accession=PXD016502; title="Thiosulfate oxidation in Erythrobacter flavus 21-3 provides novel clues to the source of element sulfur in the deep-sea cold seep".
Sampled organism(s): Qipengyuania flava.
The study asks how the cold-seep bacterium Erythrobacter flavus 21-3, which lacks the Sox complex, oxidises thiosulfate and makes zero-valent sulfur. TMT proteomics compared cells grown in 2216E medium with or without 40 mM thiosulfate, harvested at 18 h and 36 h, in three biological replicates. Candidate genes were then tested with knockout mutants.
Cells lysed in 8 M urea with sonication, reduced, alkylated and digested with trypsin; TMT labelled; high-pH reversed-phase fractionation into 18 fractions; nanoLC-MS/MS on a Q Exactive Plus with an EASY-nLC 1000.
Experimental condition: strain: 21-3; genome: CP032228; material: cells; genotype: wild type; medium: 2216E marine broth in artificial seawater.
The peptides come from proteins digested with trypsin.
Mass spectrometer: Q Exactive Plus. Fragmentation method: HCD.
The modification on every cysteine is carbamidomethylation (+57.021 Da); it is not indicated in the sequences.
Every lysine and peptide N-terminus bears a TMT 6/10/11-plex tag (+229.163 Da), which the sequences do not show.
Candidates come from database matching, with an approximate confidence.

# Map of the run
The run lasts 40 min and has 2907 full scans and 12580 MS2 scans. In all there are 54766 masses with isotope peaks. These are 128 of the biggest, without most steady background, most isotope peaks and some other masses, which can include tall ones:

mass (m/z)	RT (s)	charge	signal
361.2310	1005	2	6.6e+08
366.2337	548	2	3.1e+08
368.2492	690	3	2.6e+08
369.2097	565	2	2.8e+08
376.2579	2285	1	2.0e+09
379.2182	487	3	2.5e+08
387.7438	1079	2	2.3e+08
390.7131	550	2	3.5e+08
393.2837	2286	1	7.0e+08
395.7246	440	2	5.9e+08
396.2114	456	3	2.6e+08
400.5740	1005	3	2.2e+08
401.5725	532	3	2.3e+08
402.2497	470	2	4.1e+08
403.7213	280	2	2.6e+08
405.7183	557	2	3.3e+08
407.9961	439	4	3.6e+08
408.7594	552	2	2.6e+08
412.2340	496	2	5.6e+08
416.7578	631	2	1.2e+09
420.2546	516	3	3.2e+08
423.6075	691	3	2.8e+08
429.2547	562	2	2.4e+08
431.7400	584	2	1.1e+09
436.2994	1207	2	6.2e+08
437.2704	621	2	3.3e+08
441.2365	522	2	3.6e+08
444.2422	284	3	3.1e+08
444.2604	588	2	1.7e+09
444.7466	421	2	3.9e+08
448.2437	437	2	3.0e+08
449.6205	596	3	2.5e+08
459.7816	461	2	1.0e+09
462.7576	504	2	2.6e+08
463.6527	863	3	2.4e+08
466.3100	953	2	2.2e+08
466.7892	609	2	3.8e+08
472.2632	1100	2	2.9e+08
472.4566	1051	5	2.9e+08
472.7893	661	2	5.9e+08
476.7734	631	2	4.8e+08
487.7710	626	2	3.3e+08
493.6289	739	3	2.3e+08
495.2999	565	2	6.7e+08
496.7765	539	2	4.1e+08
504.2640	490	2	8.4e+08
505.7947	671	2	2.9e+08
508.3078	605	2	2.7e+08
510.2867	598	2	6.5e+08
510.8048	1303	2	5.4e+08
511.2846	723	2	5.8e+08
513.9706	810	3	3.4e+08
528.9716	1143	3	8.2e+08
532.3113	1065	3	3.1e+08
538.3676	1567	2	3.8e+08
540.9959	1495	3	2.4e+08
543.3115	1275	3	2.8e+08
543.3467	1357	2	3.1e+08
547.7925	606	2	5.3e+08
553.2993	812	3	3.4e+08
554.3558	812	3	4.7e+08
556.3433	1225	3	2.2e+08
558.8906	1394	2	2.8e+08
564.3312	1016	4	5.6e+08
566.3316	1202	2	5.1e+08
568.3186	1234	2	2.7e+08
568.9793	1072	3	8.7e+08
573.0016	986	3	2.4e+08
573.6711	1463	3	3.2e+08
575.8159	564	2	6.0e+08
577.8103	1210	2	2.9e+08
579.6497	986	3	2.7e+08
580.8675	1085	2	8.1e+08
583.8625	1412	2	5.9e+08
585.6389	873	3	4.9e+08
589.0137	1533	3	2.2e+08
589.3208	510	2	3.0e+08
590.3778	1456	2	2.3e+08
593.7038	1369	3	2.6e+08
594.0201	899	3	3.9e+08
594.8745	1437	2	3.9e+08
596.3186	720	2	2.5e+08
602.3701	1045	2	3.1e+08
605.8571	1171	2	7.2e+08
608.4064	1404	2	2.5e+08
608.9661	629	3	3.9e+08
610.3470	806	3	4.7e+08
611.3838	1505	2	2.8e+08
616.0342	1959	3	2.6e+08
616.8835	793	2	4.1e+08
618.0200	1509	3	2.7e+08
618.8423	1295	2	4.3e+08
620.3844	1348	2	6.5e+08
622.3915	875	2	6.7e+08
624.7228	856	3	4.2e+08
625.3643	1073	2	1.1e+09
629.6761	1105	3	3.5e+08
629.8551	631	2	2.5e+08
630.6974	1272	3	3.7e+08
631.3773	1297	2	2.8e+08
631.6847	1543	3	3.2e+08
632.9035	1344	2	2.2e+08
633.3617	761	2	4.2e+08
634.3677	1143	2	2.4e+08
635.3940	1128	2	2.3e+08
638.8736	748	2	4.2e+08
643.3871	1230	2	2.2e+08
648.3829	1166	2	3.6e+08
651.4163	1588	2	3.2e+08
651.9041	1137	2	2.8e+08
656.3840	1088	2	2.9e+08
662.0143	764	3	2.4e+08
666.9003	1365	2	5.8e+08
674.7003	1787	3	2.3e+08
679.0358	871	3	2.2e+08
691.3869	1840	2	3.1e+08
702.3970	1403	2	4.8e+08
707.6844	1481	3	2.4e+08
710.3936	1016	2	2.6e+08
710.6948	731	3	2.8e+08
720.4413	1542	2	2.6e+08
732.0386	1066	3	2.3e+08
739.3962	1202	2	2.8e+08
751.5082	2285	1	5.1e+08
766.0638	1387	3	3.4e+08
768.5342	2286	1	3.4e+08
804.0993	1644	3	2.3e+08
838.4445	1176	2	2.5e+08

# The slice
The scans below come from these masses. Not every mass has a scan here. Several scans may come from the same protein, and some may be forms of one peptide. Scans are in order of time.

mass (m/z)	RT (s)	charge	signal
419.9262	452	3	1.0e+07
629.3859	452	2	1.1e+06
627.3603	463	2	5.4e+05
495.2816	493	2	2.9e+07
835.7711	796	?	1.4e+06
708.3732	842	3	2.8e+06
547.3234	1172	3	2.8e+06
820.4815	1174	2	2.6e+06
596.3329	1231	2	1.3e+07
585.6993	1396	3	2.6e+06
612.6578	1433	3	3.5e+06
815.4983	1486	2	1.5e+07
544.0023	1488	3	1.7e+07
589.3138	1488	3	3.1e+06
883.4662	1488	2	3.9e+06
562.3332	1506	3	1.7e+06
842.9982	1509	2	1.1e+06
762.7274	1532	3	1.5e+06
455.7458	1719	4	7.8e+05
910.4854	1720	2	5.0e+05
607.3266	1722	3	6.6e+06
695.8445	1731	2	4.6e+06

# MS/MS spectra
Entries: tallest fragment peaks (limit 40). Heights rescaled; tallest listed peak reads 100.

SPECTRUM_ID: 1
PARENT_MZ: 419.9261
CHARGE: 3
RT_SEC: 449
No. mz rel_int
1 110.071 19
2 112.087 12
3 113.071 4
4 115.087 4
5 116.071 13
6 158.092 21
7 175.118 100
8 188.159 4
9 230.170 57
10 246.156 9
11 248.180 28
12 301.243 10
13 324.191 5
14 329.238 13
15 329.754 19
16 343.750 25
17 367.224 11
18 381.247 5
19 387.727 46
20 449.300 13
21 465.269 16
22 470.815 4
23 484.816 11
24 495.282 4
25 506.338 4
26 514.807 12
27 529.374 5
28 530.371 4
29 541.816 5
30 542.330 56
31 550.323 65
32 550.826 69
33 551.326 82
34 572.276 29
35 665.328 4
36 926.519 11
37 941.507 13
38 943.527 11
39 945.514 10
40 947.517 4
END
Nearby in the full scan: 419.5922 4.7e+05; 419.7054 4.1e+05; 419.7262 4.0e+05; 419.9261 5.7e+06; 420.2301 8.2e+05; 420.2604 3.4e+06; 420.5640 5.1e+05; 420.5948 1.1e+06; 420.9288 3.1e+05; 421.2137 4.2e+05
Identified fragments:
| m/z | ion |
|---|---|
| 175.12 | y1 |
| 230.17 | intact tag |
| 542.33 | b7++ |
| 572.28 | y6 |
| 343.75 | b2++ |
| 158.09 | y1-NH3 |
| 465.27 | y7++ |
| 449.30 | b5++ |
| 329.24 | b1 |
| 112.09 | Imm-R-NH3 |
| 484.82 | b6++ |
| 301.24 | a1 |
Leading candidate: VKPGGADR (prob. 98%)
Source protein: Uncharacterized protein (D0Y83_00350, A0A5P6N9R7, Qipengyuania flava)

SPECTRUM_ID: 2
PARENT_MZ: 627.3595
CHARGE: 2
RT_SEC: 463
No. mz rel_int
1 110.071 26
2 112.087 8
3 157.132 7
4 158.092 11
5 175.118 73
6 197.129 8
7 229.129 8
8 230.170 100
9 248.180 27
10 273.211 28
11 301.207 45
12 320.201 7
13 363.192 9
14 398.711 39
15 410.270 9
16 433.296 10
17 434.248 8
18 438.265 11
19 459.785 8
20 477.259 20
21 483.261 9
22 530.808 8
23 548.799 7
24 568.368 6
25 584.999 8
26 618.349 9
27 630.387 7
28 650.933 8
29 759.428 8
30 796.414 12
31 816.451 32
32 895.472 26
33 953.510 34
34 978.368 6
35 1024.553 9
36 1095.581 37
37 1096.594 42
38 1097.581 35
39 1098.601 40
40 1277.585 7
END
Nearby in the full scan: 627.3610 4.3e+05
Identified fragments:
| m/z | ion |
|---|---|
| 230.17 | intact tag |
| 175.12 | y1 |
| 301.21 | b1 |
| 398.71 | b6++ |
| 953.51 | y9 |
| 816.45 | y8 |
| 273.21 | a1 |
| 110.07 | Imm-H |
| 895.47 | b7 |
| 477.26 | y9++ |
| 796.41 | b6 |
| 158.09 | y1-NH3 |
| 438.27 | b2 |
| 363.19 | b5++ |
| 618.35 | prec-H2O++ |
| 410.27 | a2 |
| 112.09 | Imm-R-NH3 |
| 229.13 | y2-NH3 |
| 759.43 | y7 |
| 630.39 | y6 |
Leading candidate: AHGETAVIAR (prob. 99%)
Source protein: DNA recombination protein RecO (D0Y83_13115, A0A5P6NDH4, Qipengyuania flava)

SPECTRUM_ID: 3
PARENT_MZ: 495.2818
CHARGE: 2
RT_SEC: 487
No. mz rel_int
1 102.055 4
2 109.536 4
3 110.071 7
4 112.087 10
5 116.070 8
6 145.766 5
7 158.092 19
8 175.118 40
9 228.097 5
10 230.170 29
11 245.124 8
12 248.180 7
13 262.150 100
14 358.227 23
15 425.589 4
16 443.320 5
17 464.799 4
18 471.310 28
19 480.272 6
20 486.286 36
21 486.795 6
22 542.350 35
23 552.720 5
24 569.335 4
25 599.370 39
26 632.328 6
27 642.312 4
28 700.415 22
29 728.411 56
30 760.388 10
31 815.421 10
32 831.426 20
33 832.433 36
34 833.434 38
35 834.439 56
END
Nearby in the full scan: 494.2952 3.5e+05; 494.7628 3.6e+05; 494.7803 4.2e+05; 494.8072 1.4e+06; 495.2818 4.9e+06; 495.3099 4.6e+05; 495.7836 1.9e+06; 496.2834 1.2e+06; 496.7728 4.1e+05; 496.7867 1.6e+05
Identified fragments:
| m/z | ion |
|---|---|
| 262.15 | y2 |
| 728.41 | b6 |
| 175.12 | y1 |
| 599.37 | b5 |
| 542.35 | b4 |
| 230.17 | intact tag |
| 471.31 | b3 |
| 358.23 | b2 |
| 700.42 | a6 |
| 158.09 | y1-NH3 |
| 112.09 | Imm-R-NH3 |
| 245.12 | y2-NH3 |
| 632.33 | y6 |
| 443.32 | a3 |
| 102.06 | Imm-E |
Leading candidate: GALAGESR (prob. 90%)
Source protein: Sodium-dependent transporter (D0Y83_09980, A0A222EYT1, Qipengyuania flava)

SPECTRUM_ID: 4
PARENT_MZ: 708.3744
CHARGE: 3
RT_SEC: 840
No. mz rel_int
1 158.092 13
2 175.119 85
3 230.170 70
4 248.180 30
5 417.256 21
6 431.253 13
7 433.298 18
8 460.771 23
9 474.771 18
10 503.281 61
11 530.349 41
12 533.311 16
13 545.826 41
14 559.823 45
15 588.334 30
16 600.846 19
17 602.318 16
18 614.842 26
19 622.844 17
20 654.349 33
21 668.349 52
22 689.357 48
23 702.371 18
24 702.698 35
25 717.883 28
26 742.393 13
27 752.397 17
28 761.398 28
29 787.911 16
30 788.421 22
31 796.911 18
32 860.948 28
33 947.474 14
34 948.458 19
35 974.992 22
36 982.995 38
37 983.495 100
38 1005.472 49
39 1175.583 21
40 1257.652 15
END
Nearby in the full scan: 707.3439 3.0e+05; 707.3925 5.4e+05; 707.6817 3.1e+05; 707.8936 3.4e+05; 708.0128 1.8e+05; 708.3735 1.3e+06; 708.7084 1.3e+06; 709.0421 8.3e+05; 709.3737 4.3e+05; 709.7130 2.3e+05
Identified fragments:
| m/z | ion |
|---|---|
| 175.12 | y1 |
| 230.17 | intact tag |
| 503.28 | b5++ |
| 668.35 | b8++ |
| 1005.47 | y9 |
| 689.36 | y6 |
| 559.82 | b6++ |
| 702.70 | prec-NH3+++ |
| 588.33 | b7++ |
| 761.40 | b10++ |
| 860.95 | b12++ |
| 717.88 | b9++ |
| 788.42 | y7 |
| 974.99 | b14++ |
| 1175.58 | y11 |
| 948.46 | y8 |
| 474.77 | b4++ |
| 702.37 | prec-H2O+++ |
| 796.91 | b11++ |
| 752.40 | b10-H2O++ |
| 787.91 | b11-H2O++ |
| 431.25 | b3++ |
| 158.09 | y1-NH3 |
Leading candidate: KNCSGLGCVSAQVER (prob. 99%)
Source protein: Endonuclease (D0Y83_00050, A0A5P6N7E7, Qipengyuania flava)

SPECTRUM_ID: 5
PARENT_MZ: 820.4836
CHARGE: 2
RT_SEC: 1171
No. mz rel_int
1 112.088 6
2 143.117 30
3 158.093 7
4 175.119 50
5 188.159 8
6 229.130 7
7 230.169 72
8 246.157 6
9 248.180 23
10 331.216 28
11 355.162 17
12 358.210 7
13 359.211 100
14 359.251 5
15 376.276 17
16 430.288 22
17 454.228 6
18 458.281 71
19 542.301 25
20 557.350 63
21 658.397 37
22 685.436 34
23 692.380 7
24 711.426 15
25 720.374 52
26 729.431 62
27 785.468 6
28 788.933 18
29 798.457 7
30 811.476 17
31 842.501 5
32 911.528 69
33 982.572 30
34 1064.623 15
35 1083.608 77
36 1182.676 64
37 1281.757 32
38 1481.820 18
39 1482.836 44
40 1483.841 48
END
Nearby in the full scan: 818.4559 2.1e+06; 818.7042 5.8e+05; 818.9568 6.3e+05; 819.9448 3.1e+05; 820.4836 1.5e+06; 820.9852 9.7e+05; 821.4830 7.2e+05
Identified fragments:
| m/z | ion |
|---|---|
| 359.21 | b1 |
| 1083.61 | b9 |
| 230.17 | intact tag |
| 458.28 | b2 |
| 911.53 | y9 |
| 1182.68 | b10 |
| 557.35 | b3 |
| 729.43 | b5 |
| 175.12 | y1 |
| 658.40 | b4 |
| 685.44 | y7 |
| 1281.76 | y13 |
| 982.57 | y10 |
| 331.22 | a1 |
| 542.30 | y11++ |
| 430.29 | a2 |
| 355.16 | internal PEAG |
| 811.48 | prec-H2O++ |
| 711.43 | b5-H2O |
| 158.09 | y1-NH3 |
| 229.13 | y2-NH3 |
| 112.09 | Imm-R-NH3 |
| 246.16 | y2 |
| 454.23 | internal PEAGV |
Leading candidate: EVVTAPEAGVIVAR (prob. 99%)
Source protein: Glycosyltransferase family 4 protein (D0Y83_08385, A0A5P6NBD6, Qipengyuania flava)

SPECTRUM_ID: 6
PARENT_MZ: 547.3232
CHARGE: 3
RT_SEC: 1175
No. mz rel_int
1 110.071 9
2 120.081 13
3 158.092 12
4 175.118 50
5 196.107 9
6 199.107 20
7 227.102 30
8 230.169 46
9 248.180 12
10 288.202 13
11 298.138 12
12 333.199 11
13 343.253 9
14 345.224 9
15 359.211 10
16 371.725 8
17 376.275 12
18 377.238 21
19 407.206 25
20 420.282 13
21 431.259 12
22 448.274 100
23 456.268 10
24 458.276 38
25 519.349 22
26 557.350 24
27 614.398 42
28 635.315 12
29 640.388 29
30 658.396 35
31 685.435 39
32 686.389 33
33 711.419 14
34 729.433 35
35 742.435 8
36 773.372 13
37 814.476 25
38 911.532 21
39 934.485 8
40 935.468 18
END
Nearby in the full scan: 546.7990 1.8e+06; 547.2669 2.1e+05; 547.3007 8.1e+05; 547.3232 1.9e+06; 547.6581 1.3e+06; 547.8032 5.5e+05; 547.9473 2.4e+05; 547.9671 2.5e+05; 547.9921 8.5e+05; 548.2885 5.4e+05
The same neutral mass as scan 5, at another charge and at about the same time. The peaks in common include scan 5's b1, b2, b3, b4, b5, y1, y7 and y9.
Identified fragments:
| m/z | ion |
|---|---|
| 175.12 | y1 |
| 230.17 | intact tag |
| 614.40 | y6 |
| 685.44 | y7 |
| 458.28 | b2 |
| 729.43 | b5 |
| 658.40 | b4 |
| 227.10 | internal PE |
| 640.39 | b4-H2O |
| 814.48 | y8 |
| 557.35 | b3 |
| 911.53 | y9 |
| 199.11 | internal PE-CO |
| 711.42 | b5-H2O |
| 158.09 | y1-NH3 |
| 298.14 | internal APE |
| 456.27 | y9++ |
| 359.21 | b1 |
| 345.22 | y3 |
Leading candidate: EVVTAPEAGVIVAR (prob. 99%)
Source protein: Glycosyltransferase family 4 protein (D0Y83_08385, A0A5P6NBD6, Qipengyuania flava)

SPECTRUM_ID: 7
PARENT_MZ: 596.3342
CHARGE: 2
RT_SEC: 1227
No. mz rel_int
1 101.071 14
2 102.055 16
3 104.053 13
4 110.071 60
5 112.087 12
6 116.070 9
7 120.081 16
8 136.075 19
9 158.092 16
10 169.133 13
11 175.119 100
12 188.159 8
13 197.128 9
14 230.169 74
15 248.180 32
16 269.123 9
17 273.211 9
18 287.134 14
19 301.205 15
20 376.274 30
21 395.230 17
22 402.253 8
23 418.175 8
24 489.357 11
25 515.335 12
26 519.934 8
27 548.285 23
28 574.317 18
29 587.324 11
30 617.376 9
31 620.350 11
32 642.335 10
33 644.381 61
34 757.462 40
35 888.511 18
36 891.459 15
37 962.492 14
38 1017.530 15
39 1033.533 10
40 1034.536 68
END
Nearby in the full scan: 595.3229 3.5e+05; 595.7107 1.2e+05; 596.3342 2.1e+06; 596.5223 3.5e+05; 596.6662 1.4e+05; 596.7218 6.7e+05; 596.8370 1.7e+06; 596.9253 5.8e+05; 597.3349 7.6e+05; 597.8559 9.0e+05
Identified fragments:
| m/z | ion |
|---|---|
| 175.12 | y1 |
| 230.17 | intact tag |
| 644.38 | b4 |
| 757.46 | b5 |
| 548.29 | y4 |
| 888.51 | b6 |
| 158.09 | y1-NH3 |
| 102.06 | Imm-E |
| 891.46 | y7 |
| 301.21 | b1 |
| 287.13 | y2-NH3 |
| 104.05 | Imm-M |
| 112.09 | Imm-R-NH3 |
| 515.34 | b3 |
| 587.32 | prec-H2O++ |
| 273.21 | a1 |
| 418.18 | y3-NH3 |
| 402.25 | b2 |
Leading candidate: ATLELMER (prob. 99%)
Source protein: Protein TonB (EKJ_25970, A0A3T1CLE4, Qipengyuania flava)

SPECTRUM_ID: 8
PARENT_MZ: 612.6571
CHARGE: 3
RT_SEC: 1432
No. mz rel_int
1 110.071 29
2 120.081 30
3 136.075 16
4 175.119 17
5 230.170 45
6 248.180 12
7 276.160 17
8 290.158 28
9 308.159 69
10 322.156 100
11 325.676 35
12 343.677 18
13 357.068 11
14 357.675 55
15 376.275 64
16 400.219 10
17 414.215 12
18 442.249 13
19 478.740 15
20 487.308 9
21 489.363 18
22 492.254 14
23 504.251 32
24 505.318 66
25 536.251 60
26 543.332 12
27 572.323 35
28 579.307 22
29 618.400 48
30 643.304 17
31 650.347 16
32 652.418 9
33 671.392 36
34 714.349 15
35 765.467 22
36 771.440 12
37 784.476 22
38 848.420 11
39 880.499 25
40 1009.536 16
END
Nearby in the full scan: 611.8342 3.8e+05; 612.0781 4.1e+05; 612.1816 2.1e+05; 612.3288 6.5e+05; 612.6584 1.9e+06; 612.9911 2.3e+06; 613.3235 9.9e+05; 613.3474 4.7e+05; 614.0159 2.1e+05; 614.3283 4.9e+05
Identified fragments:
| m/z | ion |
|---|---|
| 322.16 | b3++ |
| 505.32 | y2 |
| 376.28 | y1 |
| 536.25 | b7++ |
| 357.68 | b4++ |
| 618.40 | y3 |
| 230.17 | intact tag |
| 120.08 | Imm-F |
| 110.07 | Imm-H |
| 880.50 | y5 |
| 579.31 | b3-CH4SO |
| 765.47 | y4 |
| 643.30 | b3 |
| 1009.54 | y6 |
| 650.35 | b4-CH4SO |
| 714.35 | b4 |
| 478.74 | b6++ |
| 442.25 | b2-CH4SO |
| 414.22 | b5++ |
| 487.31 | y2-H2O |
Leading candidate: M[+15.9949]EHALEDFLEK (prob. 99%)
Source protein: Uncharacterized protein (D0Y83_00350, A0A5P6N9R7, Qipengyuania flava)

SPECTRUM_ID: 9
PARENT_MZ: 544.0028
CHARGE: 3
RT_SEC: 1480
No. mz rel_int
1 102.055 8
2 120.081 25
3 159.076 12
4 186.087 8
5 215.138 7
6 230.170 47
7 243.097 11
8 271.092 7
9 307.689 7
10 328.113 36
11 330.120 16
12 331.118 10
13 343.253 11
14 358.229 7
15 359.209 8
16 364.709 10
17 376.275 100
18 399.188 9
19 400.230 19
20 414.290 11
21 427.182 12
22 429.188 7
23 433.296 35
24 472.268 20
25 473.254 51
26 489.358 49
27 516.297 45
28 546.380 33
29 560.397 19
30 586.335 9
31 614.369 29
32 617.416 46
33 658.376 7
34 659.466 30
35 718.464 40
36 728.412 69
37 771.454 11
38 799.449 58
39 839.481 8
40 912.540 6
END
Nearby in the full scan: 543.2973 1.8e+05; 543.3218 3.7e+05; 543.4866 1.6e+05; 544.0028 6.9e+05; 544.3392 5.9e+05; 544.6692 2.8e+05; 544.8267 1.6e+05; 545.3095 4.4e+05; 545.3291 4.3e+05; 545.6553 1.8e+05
Identified fragments:
| m/z | ion |
|---|---|
| 376.28 | y1 |
| 728.41 | b5 |
| 799.45 | b6 |
| 489.36 | y2 |
| 230.17 | intact tag |
| 617.42 | y4 |
| 718.46 | y5 |
| 614.37 | b4 |
| 560.40 | y3 |
| 159.08 | internal TG |
| 414.29 | b2 |
| 771.45 | a6 |
| 343.25 | b1 |
| 186.09 | internal AN |
| 102.06 | Imm-E |
| 215.14 | internal LT |
| 912.54 | b7 |
Leading candidate: LAEANALTGALK (prob. 99%)
Source protein: Ribonuclease R (rnr, A0A3T1CJ45, Qipengyuania flava)

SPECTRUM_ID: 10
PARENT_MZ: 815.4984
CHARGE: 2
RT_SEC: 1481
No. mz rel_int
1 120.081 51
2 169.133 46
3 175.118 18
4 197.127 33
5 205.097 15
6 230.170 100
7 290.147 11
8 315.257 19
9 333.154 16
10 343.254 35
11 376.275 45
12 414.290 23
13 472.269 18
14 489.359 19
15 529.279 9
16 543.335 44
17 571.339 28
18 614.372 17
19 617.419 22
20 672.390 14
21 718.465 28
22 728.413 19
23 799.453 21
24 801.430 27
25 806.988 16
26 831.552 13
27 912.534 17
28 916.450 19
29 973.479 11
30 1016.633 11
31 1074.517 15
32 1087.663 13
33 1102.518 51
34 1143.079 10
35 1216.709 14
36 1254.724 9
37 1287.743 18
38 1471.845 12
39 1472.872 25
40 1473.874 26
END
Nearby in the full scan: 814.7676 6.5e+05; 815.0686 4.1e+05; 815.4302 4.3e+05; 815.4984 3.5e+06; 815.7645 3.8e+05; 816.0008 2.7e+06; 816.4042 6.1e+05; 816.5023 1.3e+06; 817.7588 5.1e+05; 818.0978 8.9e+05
Same neutral mass as scan 9, at another charge and at about the same time. The peaks in common include scan 9's b4, b5, b6, b7, y1, y2, y4 and y5.
Identified fragments:
| m/z | ion |
|---|---|
| 230.17 | intact tag |
| 376.28 | y1 |
| 543.34 | b3 |
| 343.25 | b1 |
| 718.47 | y5 |
| 414.29 | b2 |
| 617.42 | y4 |
| 799.45 | b6 |
| 315.26 | a1 |
| 728.41 | b5 |
| 489.36 | y2 |
| 1287.74 | y11 |
| 614.37 | b4 |
| 912.53 | b7 |
| 806.99 | prec-NH3++ |
| 1216.71 | y10 |
| 831.55 | y6 |
| 1087.66 | y9 |
| 1016.63 | y8 |
| 1254.72 | b11 |
Leading candidate: LAEANALTGALK (prob. 99%)
Source protein: Ribonuclease R (rnr, A0A3T1CJ45, Qipengyuania flava)

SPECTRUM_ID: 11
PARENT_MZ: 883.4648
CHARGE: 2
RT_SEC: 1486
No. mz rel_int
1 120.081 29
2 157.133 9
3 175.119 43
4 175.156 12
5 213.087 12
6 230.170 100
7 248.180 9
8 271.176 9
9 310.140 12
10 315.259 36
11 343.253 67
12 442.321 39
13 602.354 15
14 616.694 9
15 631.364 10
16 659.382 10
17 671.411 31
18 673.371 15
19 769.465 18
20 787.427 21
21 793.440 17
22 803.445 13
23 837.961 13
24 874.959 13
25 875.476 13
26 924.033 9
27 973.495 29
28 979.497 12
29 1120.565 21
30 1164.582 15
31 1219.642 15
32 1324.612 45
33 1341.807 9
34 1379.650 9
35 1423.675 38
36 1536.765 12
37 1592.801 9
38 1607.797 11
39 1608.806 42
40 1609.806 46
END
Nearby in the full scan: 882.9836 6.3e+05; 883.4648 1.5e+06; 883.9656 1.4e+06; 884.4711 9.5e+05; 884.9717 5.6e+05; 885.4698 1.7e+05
Identified fragments:
| m/z | ion |
|---|---|
| 230.17 | intact tag |
| 343.25 | b1 |
| 1324.61 | y11 |
| 175.12 | y1 |
| 442.32 | b2 |
| 1423.68 | y12 |
| 315.26 | a1 |
| 973.50 | b7 |
| 120.08 | Imm-F |
| 1120.57 | b8 |
| 787.43 | b5 |
| 793.44 | y6 |
| 602.35 | b3 |
| 1164.58 | y10 |
| 1219.64 | b9 |
| 874.96 | prec-NH3++ |
| 979.50 | y8 |
| 659.38 | b4 |
| 271.18 | y2-NH3 |
| 1379.65 | b10 |
Leading candidate: LVCGQGEFVCVIR (prob. 99%)
Source protein: Uncharacterized protein (EKJ_04650, A0A222EQW8, Qipengyuania flava)

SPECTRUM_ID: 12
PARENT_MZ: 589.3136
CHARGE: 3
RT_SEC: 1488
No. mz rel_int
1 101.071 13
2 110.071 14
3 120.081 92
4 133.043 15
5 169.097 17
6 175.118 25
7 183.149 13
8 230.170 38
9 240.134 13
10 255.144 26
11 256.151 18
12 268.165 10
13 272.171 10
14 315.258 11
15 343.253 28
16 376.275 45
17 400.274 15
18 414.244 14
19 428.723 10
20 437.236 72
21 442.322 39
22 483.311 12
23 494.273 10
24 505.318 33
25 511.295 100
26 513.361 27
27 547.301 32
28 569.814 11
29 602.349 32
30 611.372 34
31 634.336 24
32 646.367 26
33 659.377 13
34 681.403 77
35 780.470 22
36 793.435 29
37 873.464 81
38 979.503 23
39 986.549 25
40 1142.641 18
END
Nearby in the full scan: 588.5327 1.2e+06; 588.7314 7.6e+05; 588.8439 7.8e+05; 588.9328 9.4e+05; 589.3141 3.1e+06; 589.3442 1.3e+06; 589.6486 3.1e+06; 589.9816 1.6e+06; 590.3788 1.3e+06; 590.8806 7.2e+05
Same neutral mass as scan 11, in a different charge state and at about the same time. Recurring here: that scan's b1, b2, b3, b4, y1, y6 and y8.
Identified fragments:
| m/z | ion |
|---|---|
| 120.08 | Imm-F |
| 442.32 | b2 |
| 230.17 | intact tag |
| 602.35 | b3 |
| 547.30 | y4 |
| 793.44 | y6 |
| 343.25 | b1 |
| 646.37 | y5 |
| 175.12 | y1 |
| 979.50 | y8 |
| 133.04 | Imm-C(cam) |
| 659.38 | b4 |
| 101.07 | Imm-Q |
| 315.26 | a1 |
Leading candidate: LVCGQGEFVCVIR (prob. 99%)
Source protein: Uncharacterized protein (EKJ_04650, A0A222EQW8, Qipengyuania flava)

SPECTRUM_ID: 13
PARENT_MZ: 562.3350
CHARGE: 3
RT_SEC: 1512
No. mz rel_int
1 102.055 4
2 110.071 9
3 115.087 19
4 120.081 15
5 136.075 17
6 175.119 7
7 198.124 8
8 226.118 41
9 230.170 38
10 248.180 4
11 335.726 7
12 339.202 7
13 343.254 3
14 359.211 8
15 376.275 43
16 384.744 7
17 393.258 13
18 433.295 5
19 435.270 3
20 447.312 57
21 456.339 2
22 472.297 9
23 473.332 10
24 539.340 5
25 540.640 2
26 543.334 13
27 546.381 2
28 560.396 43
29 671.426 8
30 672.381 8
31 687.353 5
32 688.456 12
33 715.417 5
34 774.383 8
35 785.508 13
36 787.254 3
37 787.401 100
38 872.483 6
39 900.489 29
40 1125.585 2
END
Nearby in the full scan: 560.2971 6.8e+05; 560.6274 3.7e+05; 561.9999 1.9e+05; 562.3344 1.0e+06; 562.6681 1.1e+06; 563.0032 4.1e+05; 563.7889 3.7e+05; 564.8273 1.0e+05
Identified fragments:
| m/z | ion |
|---|---|
| 787.40 | b5 |
| 447.31 | y2 |
| 560.40 | y3 |
| 376.28 | y1 |
| 226.12 | internal PQ |
| 230.17 | intact tag |
| 900.49 | b6 |
| 543.33 | b3 |
| 785.51 | y5 |
| 393.26 | y5++ |
| 688.46 | y4 |
| 472.30 | b2 |
| 359.21 | b1 |
| 671.43 | y4-NH3 |
| 198.12 | internal PQ-CO |
| 672.38 | b4 |
| 384.74 | y5-NH3++ |
| 339.20 | internal LPQ |
| 102.06 | Imm-E |
| 1125.59 | b8 |
Leading candidate: ELAEDLPQLAK (prob. 99%)
Source protein: Uncharacterized protein (D0Y83_00350, A0A5P6N9R7, Qipengyuania flava)

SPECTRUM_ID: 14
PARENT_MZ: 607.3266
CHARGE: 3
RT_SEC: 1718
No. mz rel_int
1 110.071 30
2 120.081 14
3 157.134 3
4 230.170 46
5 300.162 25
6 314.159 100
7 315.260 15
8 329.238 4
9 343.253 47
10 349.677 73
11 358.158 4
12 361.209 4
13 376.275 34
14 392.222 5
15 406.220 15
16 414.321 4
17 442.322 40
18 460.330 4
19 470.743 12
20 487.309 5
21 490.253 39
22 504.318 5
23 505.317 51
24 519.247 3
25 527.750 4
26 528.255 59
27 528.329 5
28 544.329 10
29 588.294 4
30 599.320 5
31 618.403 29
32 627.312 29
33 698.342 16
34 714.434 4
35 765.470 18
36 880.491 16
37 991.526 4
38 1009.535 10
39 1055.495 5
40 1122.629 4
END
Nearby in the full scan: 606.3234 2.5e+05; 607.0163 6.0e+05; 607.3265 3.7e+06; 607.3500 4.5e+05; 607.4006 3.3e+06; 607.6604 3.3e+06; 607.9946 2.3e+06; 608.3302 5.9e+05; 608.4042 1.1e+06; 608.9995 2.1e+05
Compared with scan 8, the neutral mass is about 15.99 Da lighter. The peaks in common include scan 8's y1, y2, y3, y4, y5 and y6. Shifted by that mass, divided by the ion's charge: scan 8's b3 to 627.31, b3++ to 314.16, b4 to 698.34, b4++ to 349.68, b5++ to 406.22.
Identified fragments:
| m/z | ion |
|---|---|
| 314.16 | b3++ |
| 349.68 | b4++ |
| 528.26 | b7++ |
| 505.32 | y2 |
| 230.17 | intact tag |
| 490.25 | b2 |
| 376.28 | y1 |
| 110.07 | Imm-H |
| 618.40 | y3 |
| 627.31 | b3 |
| 765.47 | y4 |
| 698.34 | b4 |
| 880.49 | y5 |
| 406.22 | b5++ |
| 120.08 | Imm-F |
| 470.74 | b6++ |
| 1009.54 | y6 |
| 599.32 | a3 |
| 1055.50 | b7 |
| 487.31 | y2-H2O |
| 991.53 | y6-H2O |
| 361.21 | b1 |
| 358.16 | internal LED |
| 1122.63 | y7 |
| 519.25 | b7-H2O++ |
Leading candidate: MEHALEDFLEK (prob. 99%)
Source protein: Uncharacterized protein (D0Y83_00350, A0A5P6N9R7, Qipengyuania flava)

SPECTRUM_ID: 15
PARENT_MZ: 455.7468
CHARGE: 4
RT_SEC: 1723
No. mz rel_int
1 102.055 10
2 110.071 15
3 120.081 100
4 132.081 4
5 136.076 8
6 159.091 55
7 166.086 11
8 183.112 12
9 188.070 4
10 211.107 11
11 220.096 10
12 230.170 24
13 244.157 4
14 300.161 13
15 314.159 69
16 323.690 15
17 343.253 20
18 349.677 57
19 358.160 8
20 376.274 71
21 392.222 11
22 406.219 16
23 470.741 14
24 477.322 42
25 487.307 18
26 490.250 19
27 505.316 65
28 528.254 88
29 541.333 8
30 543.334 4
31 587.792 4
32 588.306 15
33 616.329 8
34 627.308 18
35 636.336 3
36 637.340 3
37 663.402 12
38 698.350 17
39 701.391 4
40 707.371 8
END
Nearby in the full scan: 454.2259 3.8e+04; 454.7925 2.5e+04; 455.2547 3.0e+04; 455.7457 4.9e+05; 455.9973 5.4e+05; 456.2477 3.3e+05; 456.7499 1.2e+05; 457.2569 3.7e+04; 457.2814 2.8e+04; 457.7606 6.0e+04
The same neutral mass as scan 14, at another charge and at about the same time. Shared peaks include scan 14's b3++, b4, b4++, b5++, b6++, b7++, y1 and y2.
Identified fragments:
| m/z | ion |
|---|---|
| 120.08 | Imm-F |
| 528.25 | b7++ |
| 376.27 | y1 |
| 314.16 | b3++ |
| 505.32 | y2 |
| 349.68 | b4++ |
| 230.17 | intact tag |
| 490.25 | b2 |
| 627.31 | b3 |
| 487.31 | y2-H2O |
| 698.35 | b4 |
| 406.22 | b5++ |
| 110.07 | Imm-H |
| 470.74 | b6++ |
| 102.06 | Imm-E |
| 358.16 | internal LED |
| 244.16 | y2-H2O++ |
Leading candidate: MEHALEDFLEK (prob. 99%)
Source protein: Uncharacterized protein (D0Y83_00350, A0A5P6N9R7, Qipengyuania flava)

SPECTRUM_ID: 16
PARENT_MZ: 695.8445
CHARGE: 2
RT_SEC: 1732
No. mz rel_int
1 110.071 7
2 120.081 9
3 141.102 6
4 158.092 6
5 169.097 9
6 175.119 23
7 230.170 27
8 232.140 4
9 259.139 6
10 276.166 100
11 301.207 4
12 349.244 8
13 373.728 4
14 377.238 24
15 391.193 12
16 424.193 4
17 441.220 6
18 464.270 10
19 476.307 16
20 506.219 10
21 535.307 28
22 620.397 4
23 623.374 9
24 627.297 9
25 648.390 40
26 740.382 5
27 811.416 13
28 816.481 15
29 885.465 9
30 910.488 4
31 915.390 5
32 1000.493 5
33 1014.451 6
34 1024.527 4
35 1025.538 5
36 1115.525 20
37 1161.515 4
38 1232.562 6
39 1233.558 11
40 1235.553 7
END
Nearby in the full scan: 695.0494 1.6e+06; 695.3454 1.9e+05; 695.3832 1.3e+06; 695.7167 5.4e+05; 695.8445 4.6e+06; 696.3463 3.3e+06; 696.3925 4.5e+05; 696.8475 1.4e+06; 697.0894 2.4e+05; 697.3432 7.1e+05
Identified fragments:
| m/z | ion |
|---|---|
| 276.17 | y2 |
| 230.17 | intact tag |
| 377.24 | b1 |
| 175.12 | y1 |
| 1115.53 | b7 |
| 476.31 | b2 |
| 391.19 | y3 |
| 506.22 | y4 |
| 120.08 | Imm-F |
| 623.37 | b3 |
| 885.47 | b5 |
| 349.24 | a1 |
| 158.09 | y1-NH3 |
| 259.14 | y2-NH3 |
| 1014.45 | y8 |
| 1000.49 | b6 |
| 915.39 | y7 |
Leading candidate: FVFFDDDTR (prob. 99%)
Source protein: Uncharacterized protein (D0Y83_00350, A0A5P6N9R7, Qipengyuania flava)
Further peaks fit a co-eluting peptide: AYALPALENVALWHER (3+, m/z 694.71): y3 441.22, b2 464.27, b3 535.31, y4 627.30, b4 648.39, y5 740.38, y6 811.42, b6 816.48, y7 910.49, y8 1024.53

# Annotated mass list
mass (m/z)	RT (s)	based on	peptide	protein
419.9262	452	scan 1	VKPGGADR	Uncharacterized protein (A0A5P6N9R7)
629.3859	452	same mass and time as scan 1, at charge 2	VKPGGADR	Uncharacterized protein (A0A5P6N9R7)
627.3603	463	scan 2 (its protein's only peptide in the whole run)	AHGETAVIAR	DNA recombination protein RecO (A0A5P6NDH4) (rests on one peptide)
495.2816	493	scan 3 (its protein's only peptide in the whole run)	GALAGESR	Sodium-dependent transporter (A0A222EYT1) (rests on one peptide)
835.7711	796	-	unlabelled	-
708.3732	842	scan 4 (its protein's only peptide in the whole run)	KNCSGLGCVSAQVER	Endonuclease (A0A5P6N7E7) (rests on one peptide)
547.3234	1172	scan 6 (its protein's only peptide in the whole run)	EVVTAPEAGVIVAR	Glycosyltransferase family 4 protein (A0A5P6NBD6) (rests on one peptide)
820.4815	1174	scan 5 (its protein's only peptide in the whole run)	EVVTAPEAGVIVAR	Glycosyltransferase family 4 protein (A0A5P6NBD6) (rests on one peptide)
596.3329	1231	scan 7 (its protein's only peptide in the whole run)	ATLELMER	Protein TonB (A0A3T1CLE4) (rests on one peptide)
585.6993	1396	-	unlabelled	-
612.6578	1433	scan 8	M[+15.9949]EHALEDFLEK	Uncharacterized protein (A0A5P6N9R7)
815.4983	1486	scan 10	LAEANALTGALK	rnr
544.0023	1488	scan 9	LAEANALTGALK	rnr
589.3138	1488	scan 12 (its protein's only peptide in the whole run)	LVCGQGEFVCVIR	Uncharacterized protein (A0A222EQW8) (rests on one peptide)
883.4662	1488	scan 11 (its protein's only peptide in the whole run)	LVCGQGEFVCVIR	Uncharacterized protein (A0A222EQW8) (rests on one peptide)
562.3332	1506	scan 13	ELAEDLPQLAK	Uncharacterized protein (A0A5P6N9R7)
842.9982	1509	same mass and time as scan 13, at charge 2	ELAEDLPQLAK	Uncharacterized protein (A0A5P6N9R7)
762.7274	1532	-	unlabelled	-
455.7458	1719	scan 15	MEHALEDFLEK	Uncharacterized protein (A0A5P6N9R7)
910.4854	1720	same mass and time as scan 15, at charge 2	MEHALEDFLEK	Uncharacterized protein (A0A5P6N9R7)
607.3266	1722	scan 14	MEHALEDFLEK	Uncharacterized protein (A0A5P6N9R7)
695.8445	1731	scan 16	FVFFDDDTR	Uncharacterized protein (A0A5P6N9R7)

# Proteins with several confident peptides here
- Scans 1, 8, 13, 14, 15 and 16: 4 peptides of Uncharacterized protein (D0Y83_00350, A0A5P6N9R7, Qipengyuania flava). These scans cover residues 24-34, 74-81, 107-115 and 191-201 of its 231 residues.